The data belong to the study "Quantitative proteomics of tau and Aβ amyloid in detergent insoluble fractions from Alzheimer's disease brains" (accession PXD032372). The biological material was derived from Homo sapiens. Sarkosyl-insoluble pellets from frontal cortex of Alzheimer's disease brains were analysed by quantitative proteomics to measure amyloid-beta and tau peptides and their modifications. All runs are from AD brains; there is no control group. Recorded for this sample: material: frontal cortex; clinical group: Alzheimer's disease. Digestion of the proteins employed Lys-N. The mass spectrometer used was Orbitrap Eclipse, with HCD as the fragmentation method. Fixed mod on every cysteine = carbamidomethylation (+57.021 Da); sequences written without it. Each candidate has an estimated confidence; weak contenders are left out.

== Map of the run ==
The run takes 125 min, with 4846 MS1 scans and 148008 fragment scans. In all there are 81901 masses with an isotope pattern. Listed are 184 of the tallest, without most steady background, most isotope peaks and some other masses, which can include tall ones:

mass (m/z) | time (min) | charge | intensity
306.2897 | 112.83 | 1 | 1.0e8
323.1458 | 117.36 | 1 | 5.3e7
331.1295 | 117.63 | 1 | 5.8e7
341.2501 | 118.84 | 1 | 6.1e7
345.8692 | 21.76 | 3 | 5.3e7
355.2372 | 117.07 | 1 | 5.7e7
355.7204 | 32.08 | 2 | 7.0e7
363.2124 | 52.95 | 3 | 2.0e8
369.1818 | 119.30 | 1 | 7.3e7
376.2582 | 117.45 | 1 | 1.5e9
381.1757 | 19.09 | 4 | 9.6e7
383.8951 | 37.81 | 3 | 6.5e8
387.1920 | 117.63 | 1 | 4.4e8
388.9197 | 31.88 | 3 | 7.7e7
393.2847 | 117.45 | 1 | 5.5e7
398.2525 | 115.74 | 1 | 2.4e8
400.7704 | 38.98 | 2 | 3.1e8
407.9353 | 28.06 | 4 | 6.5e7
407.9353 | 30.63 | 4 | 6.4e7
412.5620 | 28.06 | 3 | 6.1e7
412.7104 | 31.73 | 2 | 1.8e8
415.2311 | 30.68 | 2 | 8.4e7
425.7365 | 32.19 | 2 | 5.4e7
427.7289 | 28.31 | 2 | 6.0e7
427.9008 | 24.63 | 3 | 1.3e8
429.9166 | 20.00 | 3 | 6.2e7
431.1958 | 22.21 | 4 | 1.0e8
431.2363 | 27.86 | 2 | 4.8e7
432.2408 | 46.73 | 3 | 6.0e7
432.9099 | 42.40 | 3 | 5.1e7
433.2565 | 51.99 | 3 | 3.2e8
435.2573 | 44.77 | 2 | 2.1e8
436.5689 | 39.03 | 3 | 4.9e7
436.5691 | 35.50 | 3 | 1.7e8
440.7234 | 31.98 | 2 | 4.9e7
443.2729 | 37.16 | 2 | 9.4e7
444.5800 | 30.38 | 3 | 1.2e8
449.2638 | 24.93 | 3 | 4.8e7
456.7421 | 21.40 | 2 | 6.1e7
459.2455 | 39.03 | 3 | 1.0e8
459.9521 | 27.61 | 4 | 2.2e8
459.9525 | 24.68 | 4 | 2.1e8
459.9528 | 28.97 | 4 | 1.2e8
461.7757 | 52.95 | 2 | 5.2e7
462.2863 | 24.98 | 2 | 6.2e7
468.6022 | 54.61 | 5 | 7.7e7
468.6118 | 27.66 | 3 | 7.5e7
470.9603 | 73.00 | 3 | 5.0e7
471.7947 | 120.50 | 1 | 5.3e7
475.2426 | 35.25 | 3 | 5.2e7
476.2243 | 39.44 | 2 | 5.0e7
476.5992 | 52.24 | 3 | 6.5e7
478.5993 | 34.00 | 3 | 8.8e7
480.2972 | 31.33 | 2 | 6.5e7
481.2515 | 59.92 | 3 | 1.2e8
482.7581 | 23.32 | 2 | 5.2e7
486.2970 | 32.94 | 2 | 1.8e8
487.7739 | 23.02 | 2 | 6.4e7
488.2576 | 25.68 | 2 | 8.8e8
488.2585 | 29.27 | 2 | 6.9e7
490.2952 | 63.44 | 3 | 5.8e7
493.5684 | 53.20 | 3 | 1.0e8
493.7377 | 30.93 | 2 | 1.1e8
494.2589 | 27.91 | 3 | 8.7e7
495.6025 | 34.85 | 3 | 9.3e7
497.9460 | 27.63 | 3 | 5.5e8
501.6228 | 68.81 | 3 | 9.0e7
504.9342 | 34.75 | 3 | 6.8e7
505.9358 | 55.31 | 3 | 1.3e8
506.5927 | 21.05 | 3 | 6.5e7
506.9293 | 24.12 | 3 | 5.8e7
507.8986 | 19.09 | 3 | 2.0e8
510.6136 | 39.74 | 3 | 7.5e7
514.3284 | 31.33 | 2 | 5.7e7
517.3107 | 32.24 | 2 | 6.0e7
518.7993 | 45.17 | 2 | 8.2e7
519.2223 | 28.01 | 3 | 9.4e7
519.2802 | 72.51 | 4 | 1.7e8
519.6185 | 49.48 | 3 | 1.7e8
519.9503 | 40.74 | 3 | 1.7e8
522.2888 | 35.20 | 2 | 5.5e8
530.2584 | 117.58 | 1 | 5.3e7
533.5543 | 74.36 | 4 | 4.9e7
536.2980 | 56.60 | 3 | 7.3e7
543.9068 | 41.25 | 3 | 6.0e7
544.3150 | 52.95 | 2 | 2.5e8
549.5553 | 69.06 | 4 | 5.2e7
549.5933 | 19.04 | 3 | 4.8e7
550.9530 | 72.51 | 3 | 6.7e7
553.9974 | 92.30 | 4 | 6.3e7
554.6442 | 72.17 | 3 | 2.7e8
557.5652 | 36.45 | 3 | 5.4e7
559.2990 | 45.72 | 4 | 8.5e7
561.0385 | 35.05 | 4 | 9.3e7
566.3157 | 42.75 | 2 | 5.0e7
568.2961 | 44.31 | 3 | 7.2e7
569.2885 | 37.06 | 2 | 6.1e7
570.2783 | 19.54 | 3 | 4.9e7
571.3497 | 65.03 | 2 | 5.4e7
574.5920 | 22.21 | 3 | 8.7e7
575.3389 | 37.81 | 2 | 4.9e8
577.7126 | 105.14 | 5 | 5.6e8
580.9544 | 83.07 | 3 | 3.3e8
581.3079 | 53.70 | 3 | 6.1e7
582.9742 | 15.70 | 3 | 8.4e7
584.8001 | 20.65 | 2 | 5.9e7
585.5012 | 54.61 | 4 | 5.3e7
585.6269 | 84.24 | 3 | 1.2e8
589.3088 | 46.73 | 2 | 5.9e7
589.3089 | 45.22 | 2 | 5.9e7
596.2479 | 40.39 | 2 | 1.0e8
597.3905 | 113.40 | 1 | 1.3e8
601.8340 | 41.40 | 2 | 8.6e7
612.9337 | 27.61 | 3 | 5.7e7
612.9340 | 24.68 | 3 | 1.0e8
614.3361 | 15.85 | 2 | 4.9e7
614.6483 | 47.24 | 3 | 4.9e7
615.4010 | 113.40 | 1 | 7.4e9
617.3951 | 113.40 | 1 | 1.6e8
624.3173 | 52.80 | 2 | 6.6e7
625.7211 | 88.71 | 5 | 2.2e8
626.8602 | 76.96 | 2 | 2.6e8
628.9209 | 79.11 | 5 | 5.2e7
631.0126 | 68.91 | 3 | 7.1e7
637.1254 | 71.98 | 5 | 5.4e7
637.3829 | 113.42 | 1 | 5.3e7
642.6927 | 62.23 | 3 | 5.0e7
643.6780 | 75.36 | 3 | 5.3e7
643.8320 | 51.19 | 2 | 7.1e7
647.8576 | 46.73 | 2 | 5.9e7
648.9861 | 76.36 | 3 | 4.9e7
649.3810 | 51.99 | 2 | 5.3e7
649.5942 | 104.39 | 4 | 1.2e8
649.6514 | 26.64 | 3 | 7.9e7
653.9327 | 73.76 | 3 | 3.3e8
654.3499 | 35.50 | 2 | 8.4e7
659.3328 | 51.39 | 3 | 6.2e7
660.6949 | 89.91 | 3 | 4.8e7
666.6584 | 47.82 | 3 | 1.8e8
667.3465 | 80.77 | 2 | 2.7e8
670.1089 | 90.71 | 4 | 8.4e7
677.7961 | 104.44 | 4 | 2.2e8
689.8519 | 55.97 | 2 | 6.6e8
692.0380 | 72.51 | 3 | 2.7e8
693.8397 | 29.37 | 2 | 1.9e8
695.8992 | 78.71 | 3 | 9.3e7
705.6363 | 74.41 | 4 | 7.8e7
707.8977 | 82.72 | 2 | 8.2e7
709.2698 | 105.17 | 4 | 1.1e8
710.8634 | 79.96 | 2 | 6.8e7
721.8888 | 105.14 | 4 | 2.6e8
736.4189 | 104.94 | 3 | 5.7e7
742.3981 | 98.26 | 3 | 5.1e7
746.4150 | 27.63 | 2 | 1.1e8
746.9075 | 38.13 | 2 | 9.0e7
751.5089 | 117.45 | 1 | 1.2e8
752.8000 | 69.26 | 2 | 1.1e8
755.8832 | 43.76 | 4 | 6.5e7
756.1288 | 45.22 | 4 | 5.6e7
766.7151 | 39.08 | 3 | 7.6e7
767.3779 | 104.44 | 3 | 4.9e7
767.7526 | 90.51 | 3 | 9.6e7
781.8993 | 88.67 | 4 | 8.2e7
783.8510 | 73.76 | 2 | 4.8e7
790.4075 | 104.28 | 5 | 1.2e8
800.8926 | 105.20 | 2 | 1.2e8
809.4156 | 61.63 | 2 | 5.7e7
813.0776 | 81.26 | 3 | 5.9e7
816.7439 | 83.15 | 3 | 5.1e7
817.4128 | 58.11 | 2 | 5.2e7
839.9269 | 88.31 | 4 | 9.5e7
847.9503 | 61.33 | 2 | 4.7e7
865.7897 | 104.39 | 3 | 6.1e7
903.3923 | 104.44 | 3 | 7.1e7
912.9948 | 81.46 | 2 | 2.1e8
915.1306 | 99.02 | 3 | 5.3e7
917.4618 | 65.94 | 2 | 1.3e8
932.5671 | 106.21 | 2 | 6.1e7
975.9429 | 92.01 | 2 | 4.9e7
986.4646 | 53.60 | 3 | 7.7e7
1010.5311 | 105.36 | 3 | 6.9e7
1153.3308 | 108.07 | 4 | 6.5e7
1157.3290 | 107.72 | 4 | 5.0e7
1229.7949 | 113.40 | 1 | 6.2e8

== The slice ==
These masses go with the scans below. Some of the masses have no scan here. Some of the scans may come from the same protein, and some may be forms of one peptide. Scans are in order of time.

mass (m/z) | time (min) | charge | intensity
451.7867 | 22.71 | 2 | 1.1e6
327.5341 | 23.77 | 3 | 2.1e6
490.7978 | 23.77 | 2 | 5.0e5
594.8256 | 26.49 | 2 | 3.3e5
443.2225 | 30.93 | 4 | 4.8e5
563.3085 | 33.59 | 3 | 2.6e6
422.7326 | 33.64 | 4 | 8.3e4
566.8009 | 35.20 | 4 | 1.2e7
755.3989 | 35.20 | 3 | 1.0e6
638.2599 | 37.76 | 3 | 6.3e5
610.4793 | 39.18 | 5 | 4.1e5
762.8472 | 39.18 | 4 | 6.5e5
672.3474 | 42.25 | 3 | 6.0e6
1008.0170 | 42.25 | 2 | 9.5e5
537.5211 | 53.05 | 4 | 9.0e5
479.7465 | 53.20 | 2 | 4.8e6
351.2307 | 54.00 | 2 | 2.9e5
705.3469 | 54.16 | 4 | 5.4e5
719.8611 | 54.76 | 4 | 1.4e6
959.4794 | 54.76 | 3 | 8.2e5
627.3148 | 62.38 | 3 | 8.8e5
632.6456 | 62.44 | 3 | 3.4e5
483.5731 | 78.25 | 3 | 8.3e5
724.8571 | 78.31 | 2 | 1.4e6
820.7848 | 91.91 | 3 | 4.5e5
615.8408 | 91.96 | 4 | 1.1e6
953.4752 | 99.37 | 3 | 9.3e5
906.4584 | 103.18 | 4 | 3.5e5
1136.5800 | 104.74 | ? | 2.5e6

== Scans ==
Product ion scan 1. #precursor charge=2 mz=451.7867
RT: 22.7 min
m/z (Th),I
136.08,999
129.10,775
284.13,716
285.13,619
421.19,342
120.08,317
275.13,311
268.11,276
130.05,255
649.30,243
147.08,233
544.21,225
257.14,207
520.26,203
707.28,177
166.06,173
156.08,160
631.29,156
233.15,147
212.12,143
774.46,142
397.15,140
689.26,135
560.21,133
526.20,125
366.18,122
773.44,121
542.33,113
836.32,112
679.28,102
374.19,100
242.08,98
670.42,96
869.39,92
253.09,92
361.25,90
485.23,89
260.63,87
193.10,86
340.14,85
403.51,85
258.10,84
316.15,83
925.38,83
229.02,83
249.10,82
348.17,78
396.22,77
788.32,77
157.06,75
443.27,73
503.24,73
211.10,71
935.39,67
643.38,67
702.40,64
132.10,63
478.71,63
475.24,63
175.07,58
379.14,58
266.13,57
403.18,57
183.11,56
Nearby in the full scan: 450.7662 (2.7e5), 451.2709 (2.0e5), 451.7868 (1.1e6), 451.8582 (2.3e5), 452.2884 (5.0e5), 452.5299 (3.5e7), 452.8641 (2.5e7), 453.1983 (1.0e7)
Putative peptide: KNVTVKTI
Chance of being right: 0.85
Other contenders: KVLNSKTI, 0.05
From: Nucleosome assembly protein 1-like 4 (NAP1L4, Q99733)
Identified fragments (first sequence):
ion	m/z
y1+	132.10
y2+	233.15
y3+	361.25
y7+	774.46
b4+	443.27
b5+	542.33
b6+	670.42

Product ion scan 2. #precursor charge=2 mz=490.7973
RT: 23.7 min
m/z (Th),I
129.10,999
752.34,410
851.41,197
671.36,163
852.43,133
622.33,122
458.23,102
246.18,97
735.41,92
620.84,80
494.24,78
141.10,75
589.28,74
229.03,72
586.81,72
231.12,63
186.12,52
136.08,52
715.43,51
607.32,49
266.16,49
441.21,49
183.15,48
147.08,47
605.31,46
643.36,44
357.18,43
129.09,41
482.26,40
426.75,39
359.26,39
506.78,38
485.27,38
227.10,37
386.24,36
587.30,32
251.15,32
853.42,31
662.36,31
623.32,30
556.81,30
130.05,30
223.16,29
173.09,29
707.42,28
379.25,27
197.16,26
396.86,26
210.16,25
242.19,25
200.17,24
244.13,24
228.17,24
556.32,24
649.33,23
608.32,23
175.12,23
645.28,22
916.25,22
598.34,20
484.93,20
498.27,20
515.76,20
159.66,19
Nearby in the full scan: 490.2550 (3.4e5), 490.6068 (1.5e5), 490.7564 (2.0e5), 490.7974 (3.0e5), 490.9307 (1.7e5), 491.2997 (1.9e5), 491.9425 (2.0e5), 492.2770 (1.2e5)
Putative peptide: KHLQDIKV
Chance of being right: 0.90
Other contenders: none
From: Nucleosome assembly protein 1-like 4 (NAP1L4, Q99733)
Identified fragments:
ion	m/z
y2+	246.18
y3+	359.26
y6+	715.43
y7++	426.75
b2+	266.16
b3+	379.25
b5+	622.33
b6+	735.41
y2-H2O+	228.17
b5-NH3+	605.31
a6+	707.42

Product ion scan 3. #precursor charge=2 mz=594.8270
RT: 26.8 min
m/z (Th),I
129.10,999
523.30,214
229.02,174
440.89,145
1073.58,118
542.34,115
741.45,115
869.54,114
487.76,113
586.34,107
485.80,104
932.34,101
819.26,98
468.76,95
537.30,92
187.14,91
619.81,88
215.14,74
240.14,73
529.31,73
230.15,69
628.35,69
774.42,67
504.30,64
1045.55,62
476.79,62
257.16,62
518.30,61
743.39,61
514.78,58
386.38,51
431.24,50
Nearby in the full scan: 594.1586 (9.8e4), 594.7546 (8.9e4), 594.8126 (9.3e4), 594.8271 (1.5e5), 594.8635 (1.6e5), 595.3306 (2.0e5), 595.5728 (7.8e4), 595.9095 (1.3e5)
Putative peptide: KTTISDKEAVP
Chance of being right: 0.80
Other contenders: none
From: Microtubule-associated protein 2 (MAP2, P11137), if the peptide is right
Identified fragments:
ion	m/z
y2+	215.14
b2+	230.15
b7+	774.42
b9++	487.76
b10+	1073.58
b10++	537.30

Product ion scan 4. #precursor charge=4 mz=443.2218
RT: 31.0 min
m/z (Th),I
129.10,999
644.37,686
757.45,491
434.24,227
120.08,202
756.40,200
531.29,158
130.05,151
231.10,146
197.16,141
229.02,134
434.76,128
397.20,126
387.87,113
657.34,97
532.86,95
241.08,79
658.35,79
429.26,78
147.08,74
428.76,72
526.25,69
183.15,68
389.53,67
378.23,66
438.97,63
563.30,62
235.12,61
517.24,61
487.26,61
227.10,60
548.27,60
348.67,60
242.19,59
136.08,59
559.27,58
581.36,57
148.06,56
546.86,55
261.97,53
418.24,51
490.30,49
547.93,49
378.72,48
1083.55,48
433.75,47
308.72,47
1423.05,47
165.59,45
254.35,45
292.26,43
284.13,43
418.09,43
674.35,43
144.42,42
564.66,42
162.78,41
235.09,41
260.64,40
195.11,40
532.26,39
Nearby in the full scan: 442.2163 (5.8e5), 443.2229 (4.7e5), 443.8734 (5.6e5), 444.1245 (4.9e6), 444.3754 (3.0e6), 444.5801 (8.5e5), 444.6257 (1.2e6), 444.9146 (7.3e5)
Putative peptide: KDSFKIEEPHEAKPD
Chance of being right: 0.90
Other contenders: none
From: Microtubule-associated protein 2 (MAP2, P11137)
Identified fragments:
ion	m/z
y2+	231.10
y5+	559.27
y6++	348.67
y7++	397.20
y9++	526.25
y14+++	547.93
y9-H2O++	517.24
b2-NH3+	227.10
precursor-NH3++++	438.97
immonium F	120.08
y14+++ iso1	548.27

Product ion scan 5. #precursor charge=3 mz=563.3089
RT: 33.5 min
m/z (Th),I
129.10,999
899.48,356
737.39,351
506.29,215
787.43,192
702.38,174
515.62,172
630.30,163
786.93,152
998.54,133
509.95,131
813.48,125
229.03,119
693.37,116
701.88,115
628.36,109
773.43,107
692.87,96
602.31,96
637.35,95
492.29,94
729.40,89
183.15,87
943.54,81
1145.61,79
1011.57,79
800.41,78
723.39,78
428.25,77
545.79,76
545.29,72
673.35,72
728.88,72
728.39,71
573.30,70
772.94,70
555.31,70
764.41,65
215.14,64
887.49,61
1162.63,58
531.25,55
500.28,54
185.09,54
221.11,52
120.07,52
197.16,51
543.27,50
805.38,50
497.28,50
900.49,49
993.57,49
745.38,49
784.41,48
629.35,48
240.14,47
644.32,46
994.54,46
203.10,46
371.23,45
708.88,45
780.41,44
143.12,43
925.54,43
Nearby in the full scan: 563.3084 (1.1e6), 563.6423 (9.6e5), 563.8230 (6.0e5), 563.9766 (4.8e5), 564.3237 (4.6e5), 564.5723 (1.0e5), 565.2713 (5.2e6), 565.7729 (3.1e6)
Putative peptide: KLEEKTTISDKEAVP
Chance of being right: 0.99
Other contenders: none
From: Microtubule-associated protein 2 (MAP2, P11137)
Identified fragments:
ion	m/z
y2+	215.14
y7+	745.38
y14++	780.41
b3+	371.23
b4+	500.28
b5+	628.36
b8+	943.54
b10+	1145.61
b10++	573.30
b11++	637.35
b12++	701.88
b13++	737.39
b14++	786.93
b8-H2O+	925.54
b12-H2O++	692.87
b12-NH3++	693.37
b13-H2O++	728.39
b13-NH3++	728.88
int(KEAV)	428.25
b12++ iso1	702.38
b14++ iso1	787.43

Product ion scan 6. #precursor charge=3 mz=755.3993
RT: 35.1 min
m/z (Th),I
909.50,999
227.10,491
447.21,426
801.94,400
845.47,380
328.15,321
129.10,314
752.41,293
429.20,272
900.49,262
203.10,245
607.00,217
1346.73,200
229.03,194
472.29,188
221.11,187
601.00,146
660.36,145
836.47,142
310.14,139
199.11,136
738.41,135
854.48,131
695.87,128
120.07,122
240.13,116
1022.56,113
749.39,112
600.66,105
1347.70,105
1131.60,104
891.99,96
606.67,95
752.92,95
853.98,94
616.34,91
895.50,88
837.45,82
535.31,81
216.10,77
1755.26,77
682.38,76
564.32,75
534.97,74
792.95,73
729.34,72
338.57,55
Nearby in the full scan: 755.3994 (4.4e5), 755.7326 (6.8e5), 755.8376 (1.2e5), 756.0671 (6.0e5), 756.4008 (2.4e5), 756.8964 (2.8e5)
Putative peptide: KQSKPGEDLKHAALVSQPETT
Chance of being right: 0.90
Other contenders: none
From: Microtubule-associated protein 2 (MAP2, P11137)
Identified fragments:
ion	m/z
y1+	120.07
y2+	221.11
y4+	447.21
b4+	472.29
b12++	660.36
b13++	695.87
b14++	752.41
b15++	801.94
b16++	845.47
b17++	909.50
b19++	1022.56
y2-H2O+	203.10
y4-H2O+	429.20
b2-NH3+	240.13
b15-H2O++	792.95
b16-H2O++	836.47
b17-H2O++	900.49
precursor-H2O+++	749.39
int(PE-CO)	199.11
int(QS)	216.10
int(PE)	227.10
int(PET-H2O)	310.14
int(PET)	328.15

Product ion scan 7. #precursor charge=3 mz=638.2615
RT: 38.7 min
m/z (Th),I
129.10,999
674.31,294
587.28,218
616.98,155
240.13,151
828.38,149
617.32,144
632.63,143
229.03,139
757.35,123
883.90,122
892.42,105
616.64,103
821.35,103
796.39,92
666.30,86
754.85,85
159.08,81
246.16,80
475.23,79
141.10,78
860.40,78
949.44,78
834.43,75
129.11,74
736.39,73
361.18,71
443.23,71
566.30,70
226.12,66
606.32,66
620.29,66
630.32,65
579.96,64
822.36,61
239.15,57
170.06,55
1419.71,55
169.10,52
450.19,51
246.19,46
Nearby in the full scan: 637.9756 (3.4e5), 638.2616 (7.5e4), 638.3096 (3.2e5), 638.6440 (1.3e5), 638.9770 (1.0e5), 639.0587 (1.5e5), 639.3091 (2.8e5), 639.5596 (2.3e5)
Putative peptide: no confident match
A peptide near this m/z would explain some peaks: KQFLSETEKM[Oxidation]SPEDRA, charge 3, m/z 637.97; its peaks: y2+ 246.16, y5+ 587.28, y6+ 674.31, y7+ 821.35, b7+ 834.43, y8+ 949.44

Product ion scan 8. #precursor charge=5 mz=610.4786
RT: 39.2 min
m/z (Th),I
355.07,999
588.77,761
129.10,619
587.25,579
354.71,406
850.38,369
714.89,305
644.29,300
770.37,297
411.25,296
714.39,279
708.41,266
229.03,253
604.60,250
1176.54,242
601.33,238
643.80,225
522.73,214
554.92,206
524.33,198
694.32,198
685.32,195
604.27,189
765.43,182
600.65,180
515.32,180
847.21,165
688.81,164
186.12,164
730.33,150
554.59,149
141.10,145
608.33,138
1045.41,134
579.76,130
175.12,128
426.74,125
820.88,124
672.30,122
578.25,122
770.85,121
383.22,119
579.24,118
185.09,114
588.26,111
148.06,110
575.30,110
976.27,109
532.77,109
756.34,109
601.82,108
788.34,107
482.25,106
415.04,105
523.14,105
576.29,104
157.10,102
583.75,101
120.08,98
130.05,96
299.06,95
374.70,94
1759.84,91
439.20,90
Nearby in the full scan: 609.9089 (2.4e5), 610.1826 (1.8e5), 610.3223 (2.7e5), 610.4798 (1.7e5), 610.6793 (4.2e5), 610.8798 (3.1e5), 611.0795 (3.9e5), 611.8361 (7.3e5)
Putative peptide: KMEFHDQQELTPSTAEPSDQKEKESE
Chance of being right: 0.90
Other contenders: none
From: Microtubule-associated protein 2 (MAP2, P11137)
Identified fragments:
ion	m/z
y1+	148.06
y10+	1176.54
y10++	588.77
y12++	688.81
y15+++	554.59
y16+++	588.26
b6+	788.34
b8++	522.73
b9++	587.25
b10++	643.80
b11++	694.32
y1-H2O+	130.05
y10-H2O++	579.76
y11-H2O++	644.29
y13-H2O++	730.33
b9-H2O++	578.25
b11-H2O++	685.32
immonium F	120.08
y15+++ iso1	554.92

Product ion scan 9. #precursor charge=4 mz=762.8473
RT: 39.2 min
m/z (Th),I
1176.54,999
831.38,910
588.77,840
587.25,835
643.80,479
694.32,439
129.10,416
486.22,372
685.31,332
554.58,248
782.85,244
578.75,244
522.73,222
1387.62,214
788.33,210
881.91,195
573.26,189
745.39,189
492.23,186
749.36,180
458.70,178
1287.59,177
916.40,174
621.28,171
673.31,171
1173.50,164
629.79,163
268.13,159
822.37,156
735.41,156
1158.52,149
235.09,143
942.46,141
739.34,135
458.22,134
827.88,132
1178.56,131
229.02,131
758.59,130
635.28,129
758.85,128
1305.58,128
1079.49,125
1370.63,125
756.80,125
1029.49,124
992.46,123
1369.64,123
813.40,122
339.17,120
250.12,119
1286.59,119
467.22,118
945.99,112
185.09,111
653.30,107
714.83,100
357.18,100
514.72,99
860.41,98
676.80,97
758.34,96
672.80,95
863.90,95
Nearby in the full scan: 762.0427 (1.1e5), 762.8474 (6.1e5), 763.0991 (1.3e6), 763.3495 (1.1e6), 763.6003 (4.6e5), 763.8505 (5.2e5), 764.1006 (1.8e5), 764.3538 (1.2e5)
Same neutral mass as scan 8, in a different charge state and at about the same time. Shared peaks include that scan's b6+, b8++, b9++, b10++, b11++, y10+, y10++ and y15+++.
Putative peptide: KMEFHDQQELTPSTAEPSDQKEKESE
Chance of being right: 0.99
Other contenders: none
From: Microtubule-associated protein 2 (MAP2, P11137)
Identified fragments:
ion	m/z
y2+	235.09
y4+	492.23
y5+	621.28
y6+	749.36
y8+	992.46
y9+	1079.49
y10+	1176.54
y10++	588.77
y11+	1305.58
y11++	653.30
y13++	739.34
y14++	782.85
y15++	831.38
y15+++	554.58
y16++	881.91
b5+	673.31
b6+	788.33
b7+	916.40
b7++	458.70
b8++	522.73
b9+	1173.50
b9++	587.25
b10+	1286.59
b10++	643.80
b11+	1387.62
b11++	694.32
y7-NH3+	860.41
y10-H2O+	1158.52
y11-H2O+	1287.59
y15-H2O++	822.37
b9-NH3++	578.75
b10-NH3++	635.28
b11-H2O+	1369.64
b11-H2O++	685.31
b14-H2O++	827.88
b15-NH3++	863.90
precursor-H2O++++	758.34
precursor-NH3++++	758.59
int(PS)	185.09
int(PSTA)	357.18
int(PSTAE)	486.22
precursor-NH3++++ iso1	758.85
b11-H2O+ iso1	1370.63

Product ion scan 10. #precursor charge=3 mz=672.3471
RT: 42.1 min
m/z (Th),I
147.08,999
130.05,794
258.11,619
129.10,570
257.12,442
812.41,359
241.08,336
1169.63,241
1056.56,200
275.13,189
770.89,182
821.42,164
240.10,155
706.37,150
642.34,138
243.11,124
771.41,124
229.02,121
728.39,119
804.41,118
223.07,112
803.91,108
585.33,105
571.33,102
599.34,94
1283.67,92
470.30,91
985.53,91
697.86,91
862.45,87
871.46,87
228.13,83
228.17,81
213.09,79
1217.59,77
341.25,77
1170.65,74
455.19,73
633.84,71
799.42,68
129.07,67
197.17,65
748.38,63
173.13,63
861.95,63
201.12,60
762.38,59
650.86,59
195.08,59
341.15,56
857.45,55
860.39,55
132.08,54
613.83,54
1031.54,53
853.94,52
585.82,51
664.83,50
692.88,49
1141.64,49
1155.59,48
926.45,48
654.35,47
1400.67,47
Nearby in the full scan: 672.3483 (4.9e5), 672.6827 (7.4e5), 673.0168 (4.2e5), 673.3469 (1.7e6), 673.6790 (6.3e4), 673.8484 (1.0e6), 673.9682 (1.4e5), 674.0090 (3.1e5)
Putative peptide: KVLEEEKEAINQETVQQ
Chance of being right: 0.99
Other contenders: none
From: Microtubule-associated protein 2 (MAP2, P11137)
Identified fragments:
ion	m/z
y1+	147.08
y2+	275.13
b2+	228.17
b3+	341.25
b4+	470.30
b5+	599.34
b6+	728.39
b8+	985.53
b9+	1056.56
b10+	1169.63
b10++	585.33
b11+	1283.67
b11++	642.34
b12++	706.37
b13++	770.89
b14++	821.42
y1-H2O+	129.07
y1-NH3+	130.05
y2-H2O+	257.12
y2-NH3+	258.11
b11-NH3++	633.84
b12-NH3++	697.86
b13-NH3++	762.38
b14-H2O++	812.41
b15-H2O++	861.95
b15-NH3++	862.45
b16-NH3++	926.45
int(TV-CO)	173.13
int(TV)	201.12
int(IN)	228.13
int(NQ)	243.11

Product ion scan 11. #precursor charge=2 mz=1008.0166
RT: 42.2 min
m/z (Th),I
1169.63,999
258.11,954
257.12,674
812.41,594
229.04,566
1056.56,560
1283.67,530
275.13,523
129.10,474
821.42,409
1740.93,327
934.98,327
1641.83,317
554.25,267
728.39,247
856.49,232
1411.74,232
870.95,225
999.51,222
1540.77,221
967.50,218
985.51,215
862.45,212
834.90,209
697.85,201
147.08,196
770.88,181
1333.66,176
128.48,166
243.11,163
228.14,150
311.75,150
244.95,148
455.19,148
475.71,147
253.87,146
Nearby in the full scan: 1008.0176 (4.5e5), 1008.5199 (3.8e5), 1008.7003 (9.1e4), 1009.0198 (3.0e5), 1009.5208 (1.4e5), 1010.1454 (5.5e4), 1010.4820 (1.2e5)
The same neutral mass as scan 10, at another charge and at about the same time. The peaks in common include that scan's b6+, b8+, b9+, b10+, b11+, b14++, y1+ and y2+.
Putative peptide: KVLEEEKEAINQETVQQ
Chance of being right: 0.99
Other contenders: none
From: Microtubule-associated protein 2 (MAP2, P11137)
Identified fragments:
ion	m/z
y1+	147.08
y2+	275.13
b6+	728.39
b7+	856.49
b8+	985.51
b9+	1056.56
b10+	1169.63
b11+	1283.67
b12+	1411.74
b13+	1540.77
b14+	1641.83
b14++	821.42
b15+	1740.93
b15++	870.95
b16++	934.98
y2-H2O+	257.12
y2-NH3+	258.11
b8-H2O+	967.50
b12-NH3++	697.85
b14-H2O++	812.41
b15-NH3++	862.45
precursor-NH3++	999.51
int(IN)	228.14

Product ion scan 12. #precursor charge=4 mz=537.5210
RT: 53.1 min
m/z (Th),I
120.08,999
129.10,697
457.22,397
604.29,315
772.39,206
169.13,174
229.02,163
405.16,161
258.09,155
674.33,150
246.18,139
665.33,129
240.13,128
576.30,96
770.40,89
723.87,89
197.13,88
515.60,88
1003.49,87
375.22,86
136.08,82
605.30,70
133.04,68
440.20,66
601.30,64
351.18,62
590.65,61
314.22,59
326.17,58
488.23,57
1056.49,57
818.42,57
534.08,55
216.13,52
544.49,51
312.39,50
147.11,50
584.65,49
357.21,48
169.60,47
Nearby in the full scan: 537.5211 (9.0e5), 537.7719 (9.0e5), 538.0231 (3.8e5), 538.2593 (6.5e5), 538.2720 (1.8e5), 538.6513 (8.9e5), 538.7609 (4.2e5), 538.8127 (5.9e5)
Putative peptide: KAPCFPVESKEEEQIEKV
Chance of being right: 0.90
Other contenders: none
From: Microtubule-associated protein 2 (MAP2, P11137)
Identified fragments:
ion	m/z
y2+	246.18
y3+	375.22
y8+	1003.49
y11++	674.33
y12++	723.87
y13++	772.39
b4+	457.22
b5+	604.29
b6++	351.18
y3-H2O+	357.21
y10-NH3++	601.30
y11-H2O++	665.33
b4-NH3+	440.20
int(PV-CO)	169.13
int(PV)	197.13
int(SK)	216.13
int(PC)	258.09
int(PVE)	326.17
int(PCF)	405.16
immonium F	120.08
immonium C(cam)	133.04

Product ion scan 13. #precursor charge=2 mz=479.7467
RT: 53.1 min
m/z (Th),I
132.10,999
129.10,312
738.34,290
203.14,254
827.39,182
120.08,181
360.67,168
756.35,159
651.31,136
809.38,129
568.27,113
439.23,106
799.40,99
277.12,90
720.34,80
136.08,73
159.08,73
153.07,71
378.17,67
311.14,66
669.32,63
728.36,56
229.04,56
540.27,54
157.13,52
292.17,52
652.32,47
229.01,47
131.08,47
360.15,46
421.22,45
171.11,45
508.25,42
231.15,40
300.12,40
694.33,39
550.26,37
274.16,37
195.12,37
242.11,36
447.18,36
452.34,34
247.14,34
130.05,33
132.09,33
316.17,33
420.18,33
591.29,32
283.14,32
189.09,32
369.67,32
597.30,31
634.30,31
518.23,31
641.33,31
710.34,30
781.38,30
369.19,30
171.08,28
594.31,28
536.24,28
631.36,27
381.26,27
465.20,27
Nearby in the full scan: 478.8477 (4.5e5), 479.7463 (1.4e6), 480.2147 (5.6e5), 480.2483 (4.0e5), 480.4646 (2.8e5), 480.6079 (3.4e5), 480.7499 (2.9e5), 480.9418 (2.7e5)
Putative peptide: KYFETSAL
Chance of being right: 0.99
Other contenders: none
From: Microtubule-associated protein 2 (MAP2, P11137)
Identified fragments:
ion	m/z
y1+	132.10
y2+	203.14
b2+	292.17
b3+	439.23
b4+	568.27
b5+	669.32
b6+	756.35
b7+	827.39
b2-H2O+	274.16
b3-H2O+	421.22
b5-H2O+	651.31
b6-H2O+	738.34
b6-H2O++	369.67
b7-H2O+	809.38
a6+	728.36
a7+	799.40
int(SA-CO)	131.08
int(SA)	159.08
int(TS-H2O)	171.08
int(TS)	189.09
int(FE)	277.12
int(YF-CO)	283.14
int(YF)	311.14
int(FET-H2O)	360.15
int(FET)	378.17
int(FETS)	465.20
immonium F	120.08
immonium Y	136.08

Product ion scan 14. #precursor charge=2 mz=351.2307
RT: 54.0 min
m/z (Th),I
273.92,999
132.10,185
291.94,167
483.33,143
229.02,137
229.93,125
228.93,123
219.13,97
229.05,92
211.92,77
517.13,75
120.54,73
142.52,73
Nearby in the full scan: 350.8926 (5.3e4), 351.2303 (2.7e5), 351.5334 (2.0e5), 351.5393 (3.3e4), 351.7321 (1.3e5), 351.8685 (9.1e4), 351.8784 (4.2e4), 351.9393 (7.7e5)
Putative peptide: KLAGLSL
Chance of being right: 0.60
Other contenders: none
From: Coiled-coil domain-containing protein 180 (CCDC180, Q9P1Z9), if the peptide is right
Identified fragments:
ion	m/z
y1+	132.10
y2+	219.13
b5+	483.33

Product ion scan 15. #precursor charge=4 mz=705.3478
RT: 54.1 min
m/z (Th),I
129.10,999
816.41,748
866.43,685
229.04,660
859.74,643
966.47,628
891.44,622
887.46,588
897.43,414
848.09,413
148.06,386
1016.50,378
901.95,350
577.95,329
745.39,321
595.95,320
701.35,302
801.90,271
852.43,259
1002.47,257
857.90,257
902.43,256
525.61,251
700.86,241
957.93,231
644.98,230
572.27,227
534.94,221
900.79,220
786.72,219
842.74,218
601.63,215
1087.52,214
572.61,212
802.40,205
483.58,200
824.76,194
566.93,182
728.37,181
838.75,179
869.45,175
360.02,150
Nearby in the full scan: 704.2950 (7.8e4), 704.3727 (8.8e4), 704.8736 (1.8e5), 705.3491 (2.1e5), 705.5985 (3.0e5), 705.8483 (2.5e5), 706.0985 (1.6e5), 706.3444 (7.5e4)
Putative peptide: KLGRYNEEERAQQEAEAAQRLAEE
Chance of being right: 0.90
Other contenders: none
From: Tubulin-folding cofactor B (TBCB, Q99426)
Identified fragments:
ion	m/z
y1+	148.06
y6+	745.39
y7+	816.41
y8+	887.46
y9+	1016.50
y22+++	859.74
y23+++	897.43
b13++	801.90
b13+++	534.94
b14++	866.43
b14+++	577.95
b15++	901.95
b15+++	601.63
b16++	966.47
b20+++	786.72
b22+++	848.09
y8-H2O+	869.45
b14-NH3++	857.90

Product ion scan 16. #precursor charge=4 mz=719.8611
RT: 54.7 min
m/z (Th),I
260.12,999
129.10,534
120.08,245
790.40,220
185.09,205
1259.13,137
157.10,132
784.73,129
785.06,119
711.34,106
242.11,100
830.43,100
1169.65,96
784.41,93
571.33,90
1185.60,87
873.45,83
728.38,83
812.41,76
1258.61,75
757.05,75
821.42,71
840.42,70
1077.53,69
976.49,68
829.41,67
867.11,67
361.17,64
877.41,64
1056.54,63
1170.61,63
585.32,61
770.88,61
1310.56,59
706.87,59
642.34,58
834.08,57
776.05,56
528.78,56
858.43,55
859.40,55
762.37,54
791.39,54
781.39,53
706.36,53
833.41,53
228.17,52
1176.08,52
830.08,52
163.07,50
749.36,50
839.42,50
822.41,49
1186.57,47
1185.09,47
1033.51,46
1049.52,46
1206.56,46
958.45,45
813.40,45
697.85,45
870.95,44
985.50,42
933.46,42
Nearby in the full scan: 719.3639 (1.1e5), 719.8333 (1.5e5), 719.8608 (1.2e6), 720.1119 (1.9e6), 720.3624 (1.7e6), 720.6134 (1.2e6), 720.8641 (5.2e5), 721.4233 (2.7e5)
Compared with scan 10, this peptide measures about 861.40 Da heavier. The peaks in common include that scan's b6+, b9+, b10+, b10++, b11++, b12++, b13++ and b14++.
Putative peptide: KVLEEEKEAINQETVQQRDTFTPSG
Chance of being right: 0.99
Other contenders: none
From: Microtubule-associated protein 2 (MAP2, P11137)
Identified fragments:
ion	m/z
y2+	163.07
y3+	260.12
y4+	361.17
b2+	228.17
b6+	728.38
b8+	985.50
b9+	1056.54
b9++	528.78
b10+	1169.65
b10++	585.32
b11++	642.34
b12++	706.36
b13++	770.88
b14++	821.42
b15++	870.95
b20++	1185.09
b20+++	790.40
b21++	1258.61
b21+++	839.42
y3-H2O+	242.11
b6-NH3+	711.34
b12-NH3++	697.85
b13-NH3++	762.37
b14-H2O++	812.41
b20-H2O++	1176.08
int(PS-CO)	157.10
int(PS)	185.09
immonium F	120.08
b12++ iso1	706.87

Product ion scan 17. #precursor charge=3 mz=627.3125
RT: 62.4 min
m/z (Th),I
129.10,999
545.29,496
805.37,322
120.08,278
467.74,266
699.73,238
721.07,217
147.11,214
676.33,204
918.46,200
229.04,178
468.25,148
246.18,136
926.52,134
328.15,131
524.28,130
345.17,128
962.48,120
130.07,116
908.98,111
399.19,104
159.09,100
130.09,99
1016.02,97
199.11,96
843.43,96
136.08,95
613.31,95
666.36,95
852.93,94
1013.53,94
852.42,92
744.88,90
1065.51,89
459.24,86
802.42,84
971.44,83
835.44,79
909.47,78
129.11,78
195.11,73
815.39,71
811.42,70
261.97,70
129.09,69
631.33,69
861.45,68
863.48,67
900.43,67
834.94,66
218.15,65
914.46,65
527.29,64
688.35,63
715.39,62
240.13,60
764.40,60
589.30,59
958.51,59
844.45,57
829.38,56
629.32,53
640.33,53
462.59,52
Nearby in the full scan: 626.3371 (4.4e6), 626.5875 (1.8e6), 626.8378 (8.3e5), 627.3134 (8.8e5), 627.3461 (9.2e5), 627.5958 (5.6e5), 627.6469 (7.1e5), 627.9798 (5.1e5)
Putative peptide: KEQKDWFIEMPTEAK
Chance of being right: 0.99
Other contenders: none
From: Microtubule-associated protein 2 (MAP2, P11137)
Identified fragments:
ion	m/z
y1+	147.11
y2+	218.15
y5+	545.29
y6+	676.33
y7+	805.37
y8+	918.46
y9+	1065.51
b5+	629.32
b6+	815.39
b7+	962.48
y1-H2O+	129.10
y1-NH3+	130.09
y5-H2O+	527.29
b2-H2O+	240.13
int(PTE)	328.15
int(PTEA)	399.19
immonium F	120.08
immonium W	159.09

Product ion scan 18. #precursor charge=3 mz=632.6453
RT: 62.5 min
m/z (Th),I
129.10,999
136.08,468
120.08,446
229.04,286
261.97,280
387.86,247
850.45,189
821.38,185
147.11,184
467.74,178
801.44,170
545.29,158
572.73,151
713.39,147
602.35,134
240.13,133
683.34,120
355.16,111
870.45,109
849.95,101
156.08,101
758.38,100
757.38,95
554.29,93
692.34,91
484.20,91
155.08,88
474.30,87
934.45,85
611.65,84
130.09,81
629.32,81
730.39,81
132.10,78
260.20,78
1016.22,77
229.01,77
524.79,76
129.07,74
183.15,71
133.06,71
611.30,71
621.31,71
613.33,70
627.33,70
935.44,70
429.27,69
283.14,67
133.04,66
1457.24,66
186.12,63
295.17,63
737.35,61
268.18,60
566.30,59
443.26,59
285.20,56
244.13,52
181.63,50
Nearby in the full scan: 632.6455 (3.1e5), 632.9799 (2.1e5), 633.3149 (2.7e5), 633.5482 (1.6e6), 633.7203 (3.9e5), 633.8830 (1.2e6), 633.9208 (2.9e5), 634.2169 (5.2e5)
Relative to scan 17, this peptide measures about 16.00 Da heavier. Recurring here: that scan's b5+, y1+ and y5+. Moved by the same mass: scan 17's y6+ to 692.34, y7+ to 821.38, y8+ to 934.45.
Putative peptide: KEQKDWFIEM[Oxidation]PTEAK
Chance of being right: 0.90
Other contenders: none
From: Microtubule-associated protein 2 (MAP2, P11137)
Identified fragments:
ion	m/z
y1+	147.11
y5+	545.29
y6+	692.34
y7+	821.38
y8+	934.45
b5+	629.32
y1-H2O+	129.10
y1-NH3+	130.09
b2-H2O+	240.13
b5-H2O+	611.30
immonium F	120.08

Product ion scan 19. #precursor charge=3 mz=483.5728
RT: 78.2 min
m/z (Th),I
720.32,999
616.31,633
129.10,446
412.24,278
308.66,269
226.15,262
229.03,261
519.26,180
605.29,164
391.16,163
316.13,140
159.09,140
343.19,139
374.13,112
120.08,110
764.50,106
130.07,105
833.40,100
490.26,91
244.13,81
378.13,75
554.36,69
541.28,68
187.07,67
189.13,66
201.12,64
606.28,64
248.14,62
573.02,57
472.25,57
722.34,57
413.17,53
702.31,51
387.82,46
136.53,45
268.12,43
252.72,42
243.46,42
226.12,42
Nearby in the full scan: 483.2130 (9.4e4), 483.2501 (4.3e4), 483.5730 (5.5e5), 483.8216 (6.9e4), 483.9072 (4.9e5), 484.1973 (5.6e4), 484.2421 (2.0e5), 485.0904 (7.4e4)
Putative peptide: KDVFDDIPKWEG
Chance of being right: 0.99
Other contenders: none
From: Microtubule-associated protein 2 (MAP2, P11137)
Identified fragments:
ion	m/z
y3+	391.16
y4+	519.26
y5+	616.31
y5++	308.66
b2+	244.13
b3+	343.19
b4+	490.26
b5+	605.29
b6+	720.32
b7+	833.40
y2-H2O+	187.07
b2-H2O+	226.12
b6-H2O+	702.31
int(PK)	226.15
int(WE)	316.13
int(FDD)	378.13
int(PKW)	412.24
int(PKWE)	541.28
immonium F	120.08
immonium W	159.09

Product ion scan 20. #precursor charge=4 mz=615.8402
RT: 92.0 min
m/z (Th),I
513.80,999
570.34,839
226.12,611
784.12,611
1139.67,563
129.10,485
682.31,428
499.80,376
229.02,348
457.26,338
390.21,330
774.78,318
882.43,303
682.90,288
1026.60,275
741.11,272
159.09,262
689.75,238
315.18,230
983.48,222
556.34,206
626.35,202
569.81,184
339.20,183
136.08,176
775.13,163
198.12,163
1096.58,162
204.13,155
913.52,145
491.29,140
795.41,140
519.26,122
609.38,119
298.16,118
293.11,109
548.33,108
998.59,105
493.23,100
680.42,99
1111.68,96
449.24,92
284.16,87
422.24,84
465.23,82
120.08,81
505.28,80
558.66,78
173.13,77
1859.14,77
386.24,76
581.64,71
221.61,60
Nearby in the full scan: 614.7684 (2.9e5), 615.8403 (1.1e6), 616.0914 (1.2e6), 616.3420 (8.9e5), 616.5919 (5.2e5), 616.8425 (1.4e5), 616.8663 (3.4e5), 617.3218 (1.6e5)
Putative peptide: KRLAACVNLIPQITSIYEWKG
Chance of being right: 0.99
Other contenders: none
From: Protein CutA (CUTA, O60888)
Identified fragments:
ion	m/z
y2+	204.13
y3+	390.21
y4+	519.26
y5+	682.31
y6+	795.41
y7+	882.43
y8+	983.48
y9+	1096.58
b8+	913.52
b8++	457.26
b9+	1026.60
b9++	513.80
b10+	1139.67
b10++	570.34
b12++	682.90
b9-NH3++	505.28
a9+	998.59
a10+	1111.68
int(PQ-CO)	198.12
int(PQ)	226.12
int(YE)	293.11
int(WK)	315.18
int(IPQ)	339.20
int(TSIY)	465.23
int(SIYE)	493.23
immonium Y	136.08
immonium W	159.09

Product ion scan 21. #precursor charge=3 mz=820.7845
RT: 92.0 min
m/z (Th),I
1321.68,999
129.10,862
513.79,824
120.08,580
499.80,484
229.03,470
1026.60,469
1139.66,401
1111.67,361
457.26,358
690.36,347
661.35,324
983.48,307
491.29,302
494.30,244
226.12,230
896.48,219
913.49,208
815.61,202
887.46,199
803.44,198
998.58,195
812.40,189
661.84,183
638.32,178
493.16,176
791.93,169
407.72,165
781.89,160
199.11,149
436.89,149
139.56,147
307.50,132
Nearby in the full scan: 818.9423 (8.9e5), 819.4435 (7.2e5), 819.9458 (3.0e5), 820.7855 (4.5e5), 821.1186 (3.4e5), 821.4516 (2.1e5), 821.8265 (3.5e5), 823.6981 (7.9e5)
The same neutral mass as scan 20, at another charge and at about the same time. Shared peaks include that scan's b8++, b9+, b9++, b10+ and y8+.
Putative peptide: KRLAACVNLIPQITSIYEWKG
Chance of being right: 0.60
Other contenders: none
From: Protein CutA (CUTA, O60888), if the peptide is right
Identified fragments:
ion	m/z
y8+	983.48
y11+	1321.68
y11++	661.35
b8+	913.49
b8++	457.26
b9+	1026.60
b9++	513.79
b10+	1139.66
b8-NH3+	896.48
a10+	1111.67

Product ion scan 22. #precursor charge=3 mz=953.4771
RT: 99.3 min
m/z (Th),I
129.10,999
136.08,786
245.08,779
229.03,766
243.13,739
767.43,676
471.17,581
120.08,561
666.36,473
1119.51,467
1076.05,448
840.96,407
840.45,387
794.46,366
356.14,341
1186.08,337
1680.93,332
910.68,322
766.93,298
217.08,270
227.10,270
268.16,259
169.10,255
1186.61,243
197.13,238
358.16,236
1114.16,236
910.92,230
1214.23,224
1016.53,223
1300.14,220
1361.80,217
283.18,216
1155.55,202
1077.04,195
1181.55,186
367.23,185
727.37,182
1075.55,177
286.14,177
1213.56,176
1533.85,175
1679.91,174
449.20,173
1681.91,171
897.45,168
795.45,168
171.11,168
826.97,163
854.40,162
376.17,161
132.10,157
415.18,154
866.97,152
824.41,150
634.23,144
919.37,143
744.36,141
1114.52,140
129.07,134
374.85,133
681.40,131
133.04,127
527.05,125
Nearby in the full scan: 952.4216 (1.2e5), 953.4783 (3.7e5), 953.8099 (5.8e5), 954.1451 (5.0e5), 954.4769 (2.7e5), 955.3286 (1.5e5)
Putative peptide: KYGAFVKPAVVTVGDFPEEDYGLDEI
Chance of being right: 0.90
Other contenders: none
From: Tubulin-folding cofactor B (TBCB, Q99426)
Identified fragments:
ion	m/z
y1+	132.10
y3+	376.17
b6+	666.36
b7+	794.46
b15++	766.93
b16+	1679.91
b16++	840.45
b20++	1075.55
y2-H2O+	243.13
y3-H2O+	358.16
int(PAV)	268.16
int(GLD)	286.14
int(PEE)	356.14
int(PAVV)	367.23
int(GLDE)	415.18
int(DYGL)	449.20
int(PEED)	471.17
int(PEEDY)	634.23
immonium F	120.08
immonium Y	136.08
b20++ iso1	1076.05
b16+ iso1	1680.93

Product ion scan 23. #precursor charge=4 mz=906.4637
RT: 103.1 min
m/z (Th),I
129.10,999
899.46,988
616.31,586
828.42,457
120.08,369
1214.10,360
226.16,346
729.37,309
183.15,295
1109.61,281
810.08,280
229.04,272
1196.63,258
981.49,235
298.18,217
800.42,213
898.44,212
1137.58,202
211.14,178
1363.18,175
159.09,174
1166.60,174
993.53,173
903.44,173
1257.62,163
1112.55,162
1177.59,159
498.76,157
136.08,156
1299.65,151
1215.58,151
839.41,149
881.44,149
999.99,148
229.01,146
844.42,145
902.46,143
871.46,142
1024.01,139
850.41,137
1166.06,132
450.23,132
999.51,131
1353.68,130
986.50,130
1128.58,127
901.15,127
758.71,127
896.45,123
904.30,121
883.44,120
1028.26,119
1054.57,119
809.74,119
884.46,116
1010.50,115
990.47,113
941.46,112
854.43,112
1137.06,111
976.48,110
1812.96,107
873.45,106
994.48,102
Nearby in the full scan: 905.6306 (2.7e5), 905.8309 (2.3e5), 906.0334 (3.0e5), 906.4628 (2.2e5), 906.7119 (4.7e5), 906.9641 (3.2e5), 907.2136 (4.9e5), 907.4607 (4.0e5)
Putative peptide: KDEWGLVAPISPGPLTPMREKDVFDDIPKWEG
Chance of being right: 0.90
Other contenders: none
From: Microtubule-associated protein 2 (MAP2, P11137)
Identified fragments:
ion	m/z
y5+	616.31
y7+	844.42
y16++	981.49
y19++	1137.06
y21++	1214.10
y21+++	809.74
y22++	1257.62
b6+	729.37
b7+	828.42
b8+	899.46
b8++	450.23
b9++	498.76
b10+	1109.61
b11+	1196.63
y24-H2O++	1353.68
b8-H2O+	881.44
b17-NH3++	871.46
int(PIS)	298.18
immonium F	120.08
immonium W	159.09
y21+++ iso1	810.08

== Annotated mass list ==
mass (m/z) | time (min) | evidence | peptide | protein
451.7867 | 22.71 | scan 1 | KNVTVKTI | NAP1L4
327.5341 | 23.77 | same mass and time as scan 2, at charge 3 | KHLQDIKV | NAP1L4
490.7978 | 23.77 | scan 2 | KHLQDIKV | NAP1L4
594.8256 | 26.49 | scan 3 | KTTISDKEAVP (uncertain) | MAP2, if the peptide is right
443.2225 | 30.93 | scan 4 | KDSFKIEEPHEAKPD | MAP2
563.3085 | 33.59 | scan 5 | KLEEKTTISDKEAVP | MAP2
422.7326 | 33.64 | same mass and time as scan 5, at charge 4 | KLEEKTTISDKEAVP | MAP2
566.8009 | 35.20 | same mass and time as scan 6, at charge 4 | KQSKPGEDLKHAALVSQPETT | MAP2
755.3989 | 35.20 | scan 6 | KQSKPGEDLKHAALVSQPETT | MAP2
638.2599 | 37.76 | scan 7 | unlabelled | -
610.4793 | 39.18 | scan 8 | KMEFHDQQELTPSTAEPSDQKEKESE | MAP2
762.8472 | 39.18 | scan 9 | KMEFHDQQELTPSTAEPSDQKEKESE | MAP2
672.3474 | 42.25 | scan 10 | KVLEEEKEAINQETVQQ | MAP2
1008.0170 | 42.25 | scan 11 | KVLEEEKEAINQETVQQ | MAP2
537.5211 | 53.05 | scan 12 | KAPCFPVESKEEEQIEKV | MAP2
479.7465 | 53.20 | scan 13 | KYFETSAL | MAP2
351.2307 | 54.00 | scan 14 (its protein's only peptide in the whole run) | KLAGLSL (uncertain) | CCDC180, if the peptide is right (rests on one peptide)
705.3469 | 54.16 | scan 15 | KLGRYNEEERAQQEAEAAQRLAEE | TBCB
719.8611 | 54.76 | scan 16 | KVLEEEKEAINQETVQQRDTFTPSG | MAP2
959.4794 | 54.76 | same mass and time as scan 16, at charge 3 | KVLEEEKEAINQETVQQRDTFTPSG | MAP2
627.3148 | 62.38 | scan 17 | KEQKDWFIEMPTEAK | MAP2
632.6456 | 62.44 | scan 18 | KEQKDWFIEM[Oxidation]PTEAK | MAP2
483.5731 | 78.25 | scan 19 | KDVFDDIPKWEG | MAP2
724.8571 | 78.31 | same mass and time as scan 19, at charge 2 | KDVFDDIPKWEG | MAP2
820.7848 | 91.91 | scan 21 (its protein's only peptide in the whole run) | KRLAACVNLIPQITSIYEWKG (uncertain) | CUTA, if the peptide is right (rests on one peptide)
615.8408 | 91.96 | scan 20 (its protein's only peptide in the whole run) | KRLAACVNLIPQITSIYEWKG | CUTA (rests on one peptide)
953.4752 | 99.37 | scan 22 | KYGAFVKPAVVTVGDFPEEDYGLDEI | TBCB
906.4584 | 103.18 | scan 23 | KDEWGLVAPISPGPLTPMREKDVFDDIPKWEG | MAP2
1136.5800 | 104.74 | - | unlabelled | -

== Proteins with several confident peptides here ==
- Scans 1 and 2: 2 peptides of Nucleosome assembly protein 1-like 4 (NAP1L4, Q99733). These scans cover residues 186-193 and 258-265 of its 375 residues.
- Scans 4, 5, 6, 8, 9, 10, 11, 12, 13, 16, 17, 18, 19 and 23: 11 peptides of Microtubule-associated protein 2 (MAP2, P11137). These scans cover residues 158-204, 260-306, 363-377, 406-430, 443-457, 571-578 and 755-772 of its 1827 residues. Scan 3 may belong here too.
- Scans 15 and 22: 2 peptides of Tubulin-folding cofactor B (TBCB, Q99426). These scans cover residues 129-152 and 219-244 of its 244 residues.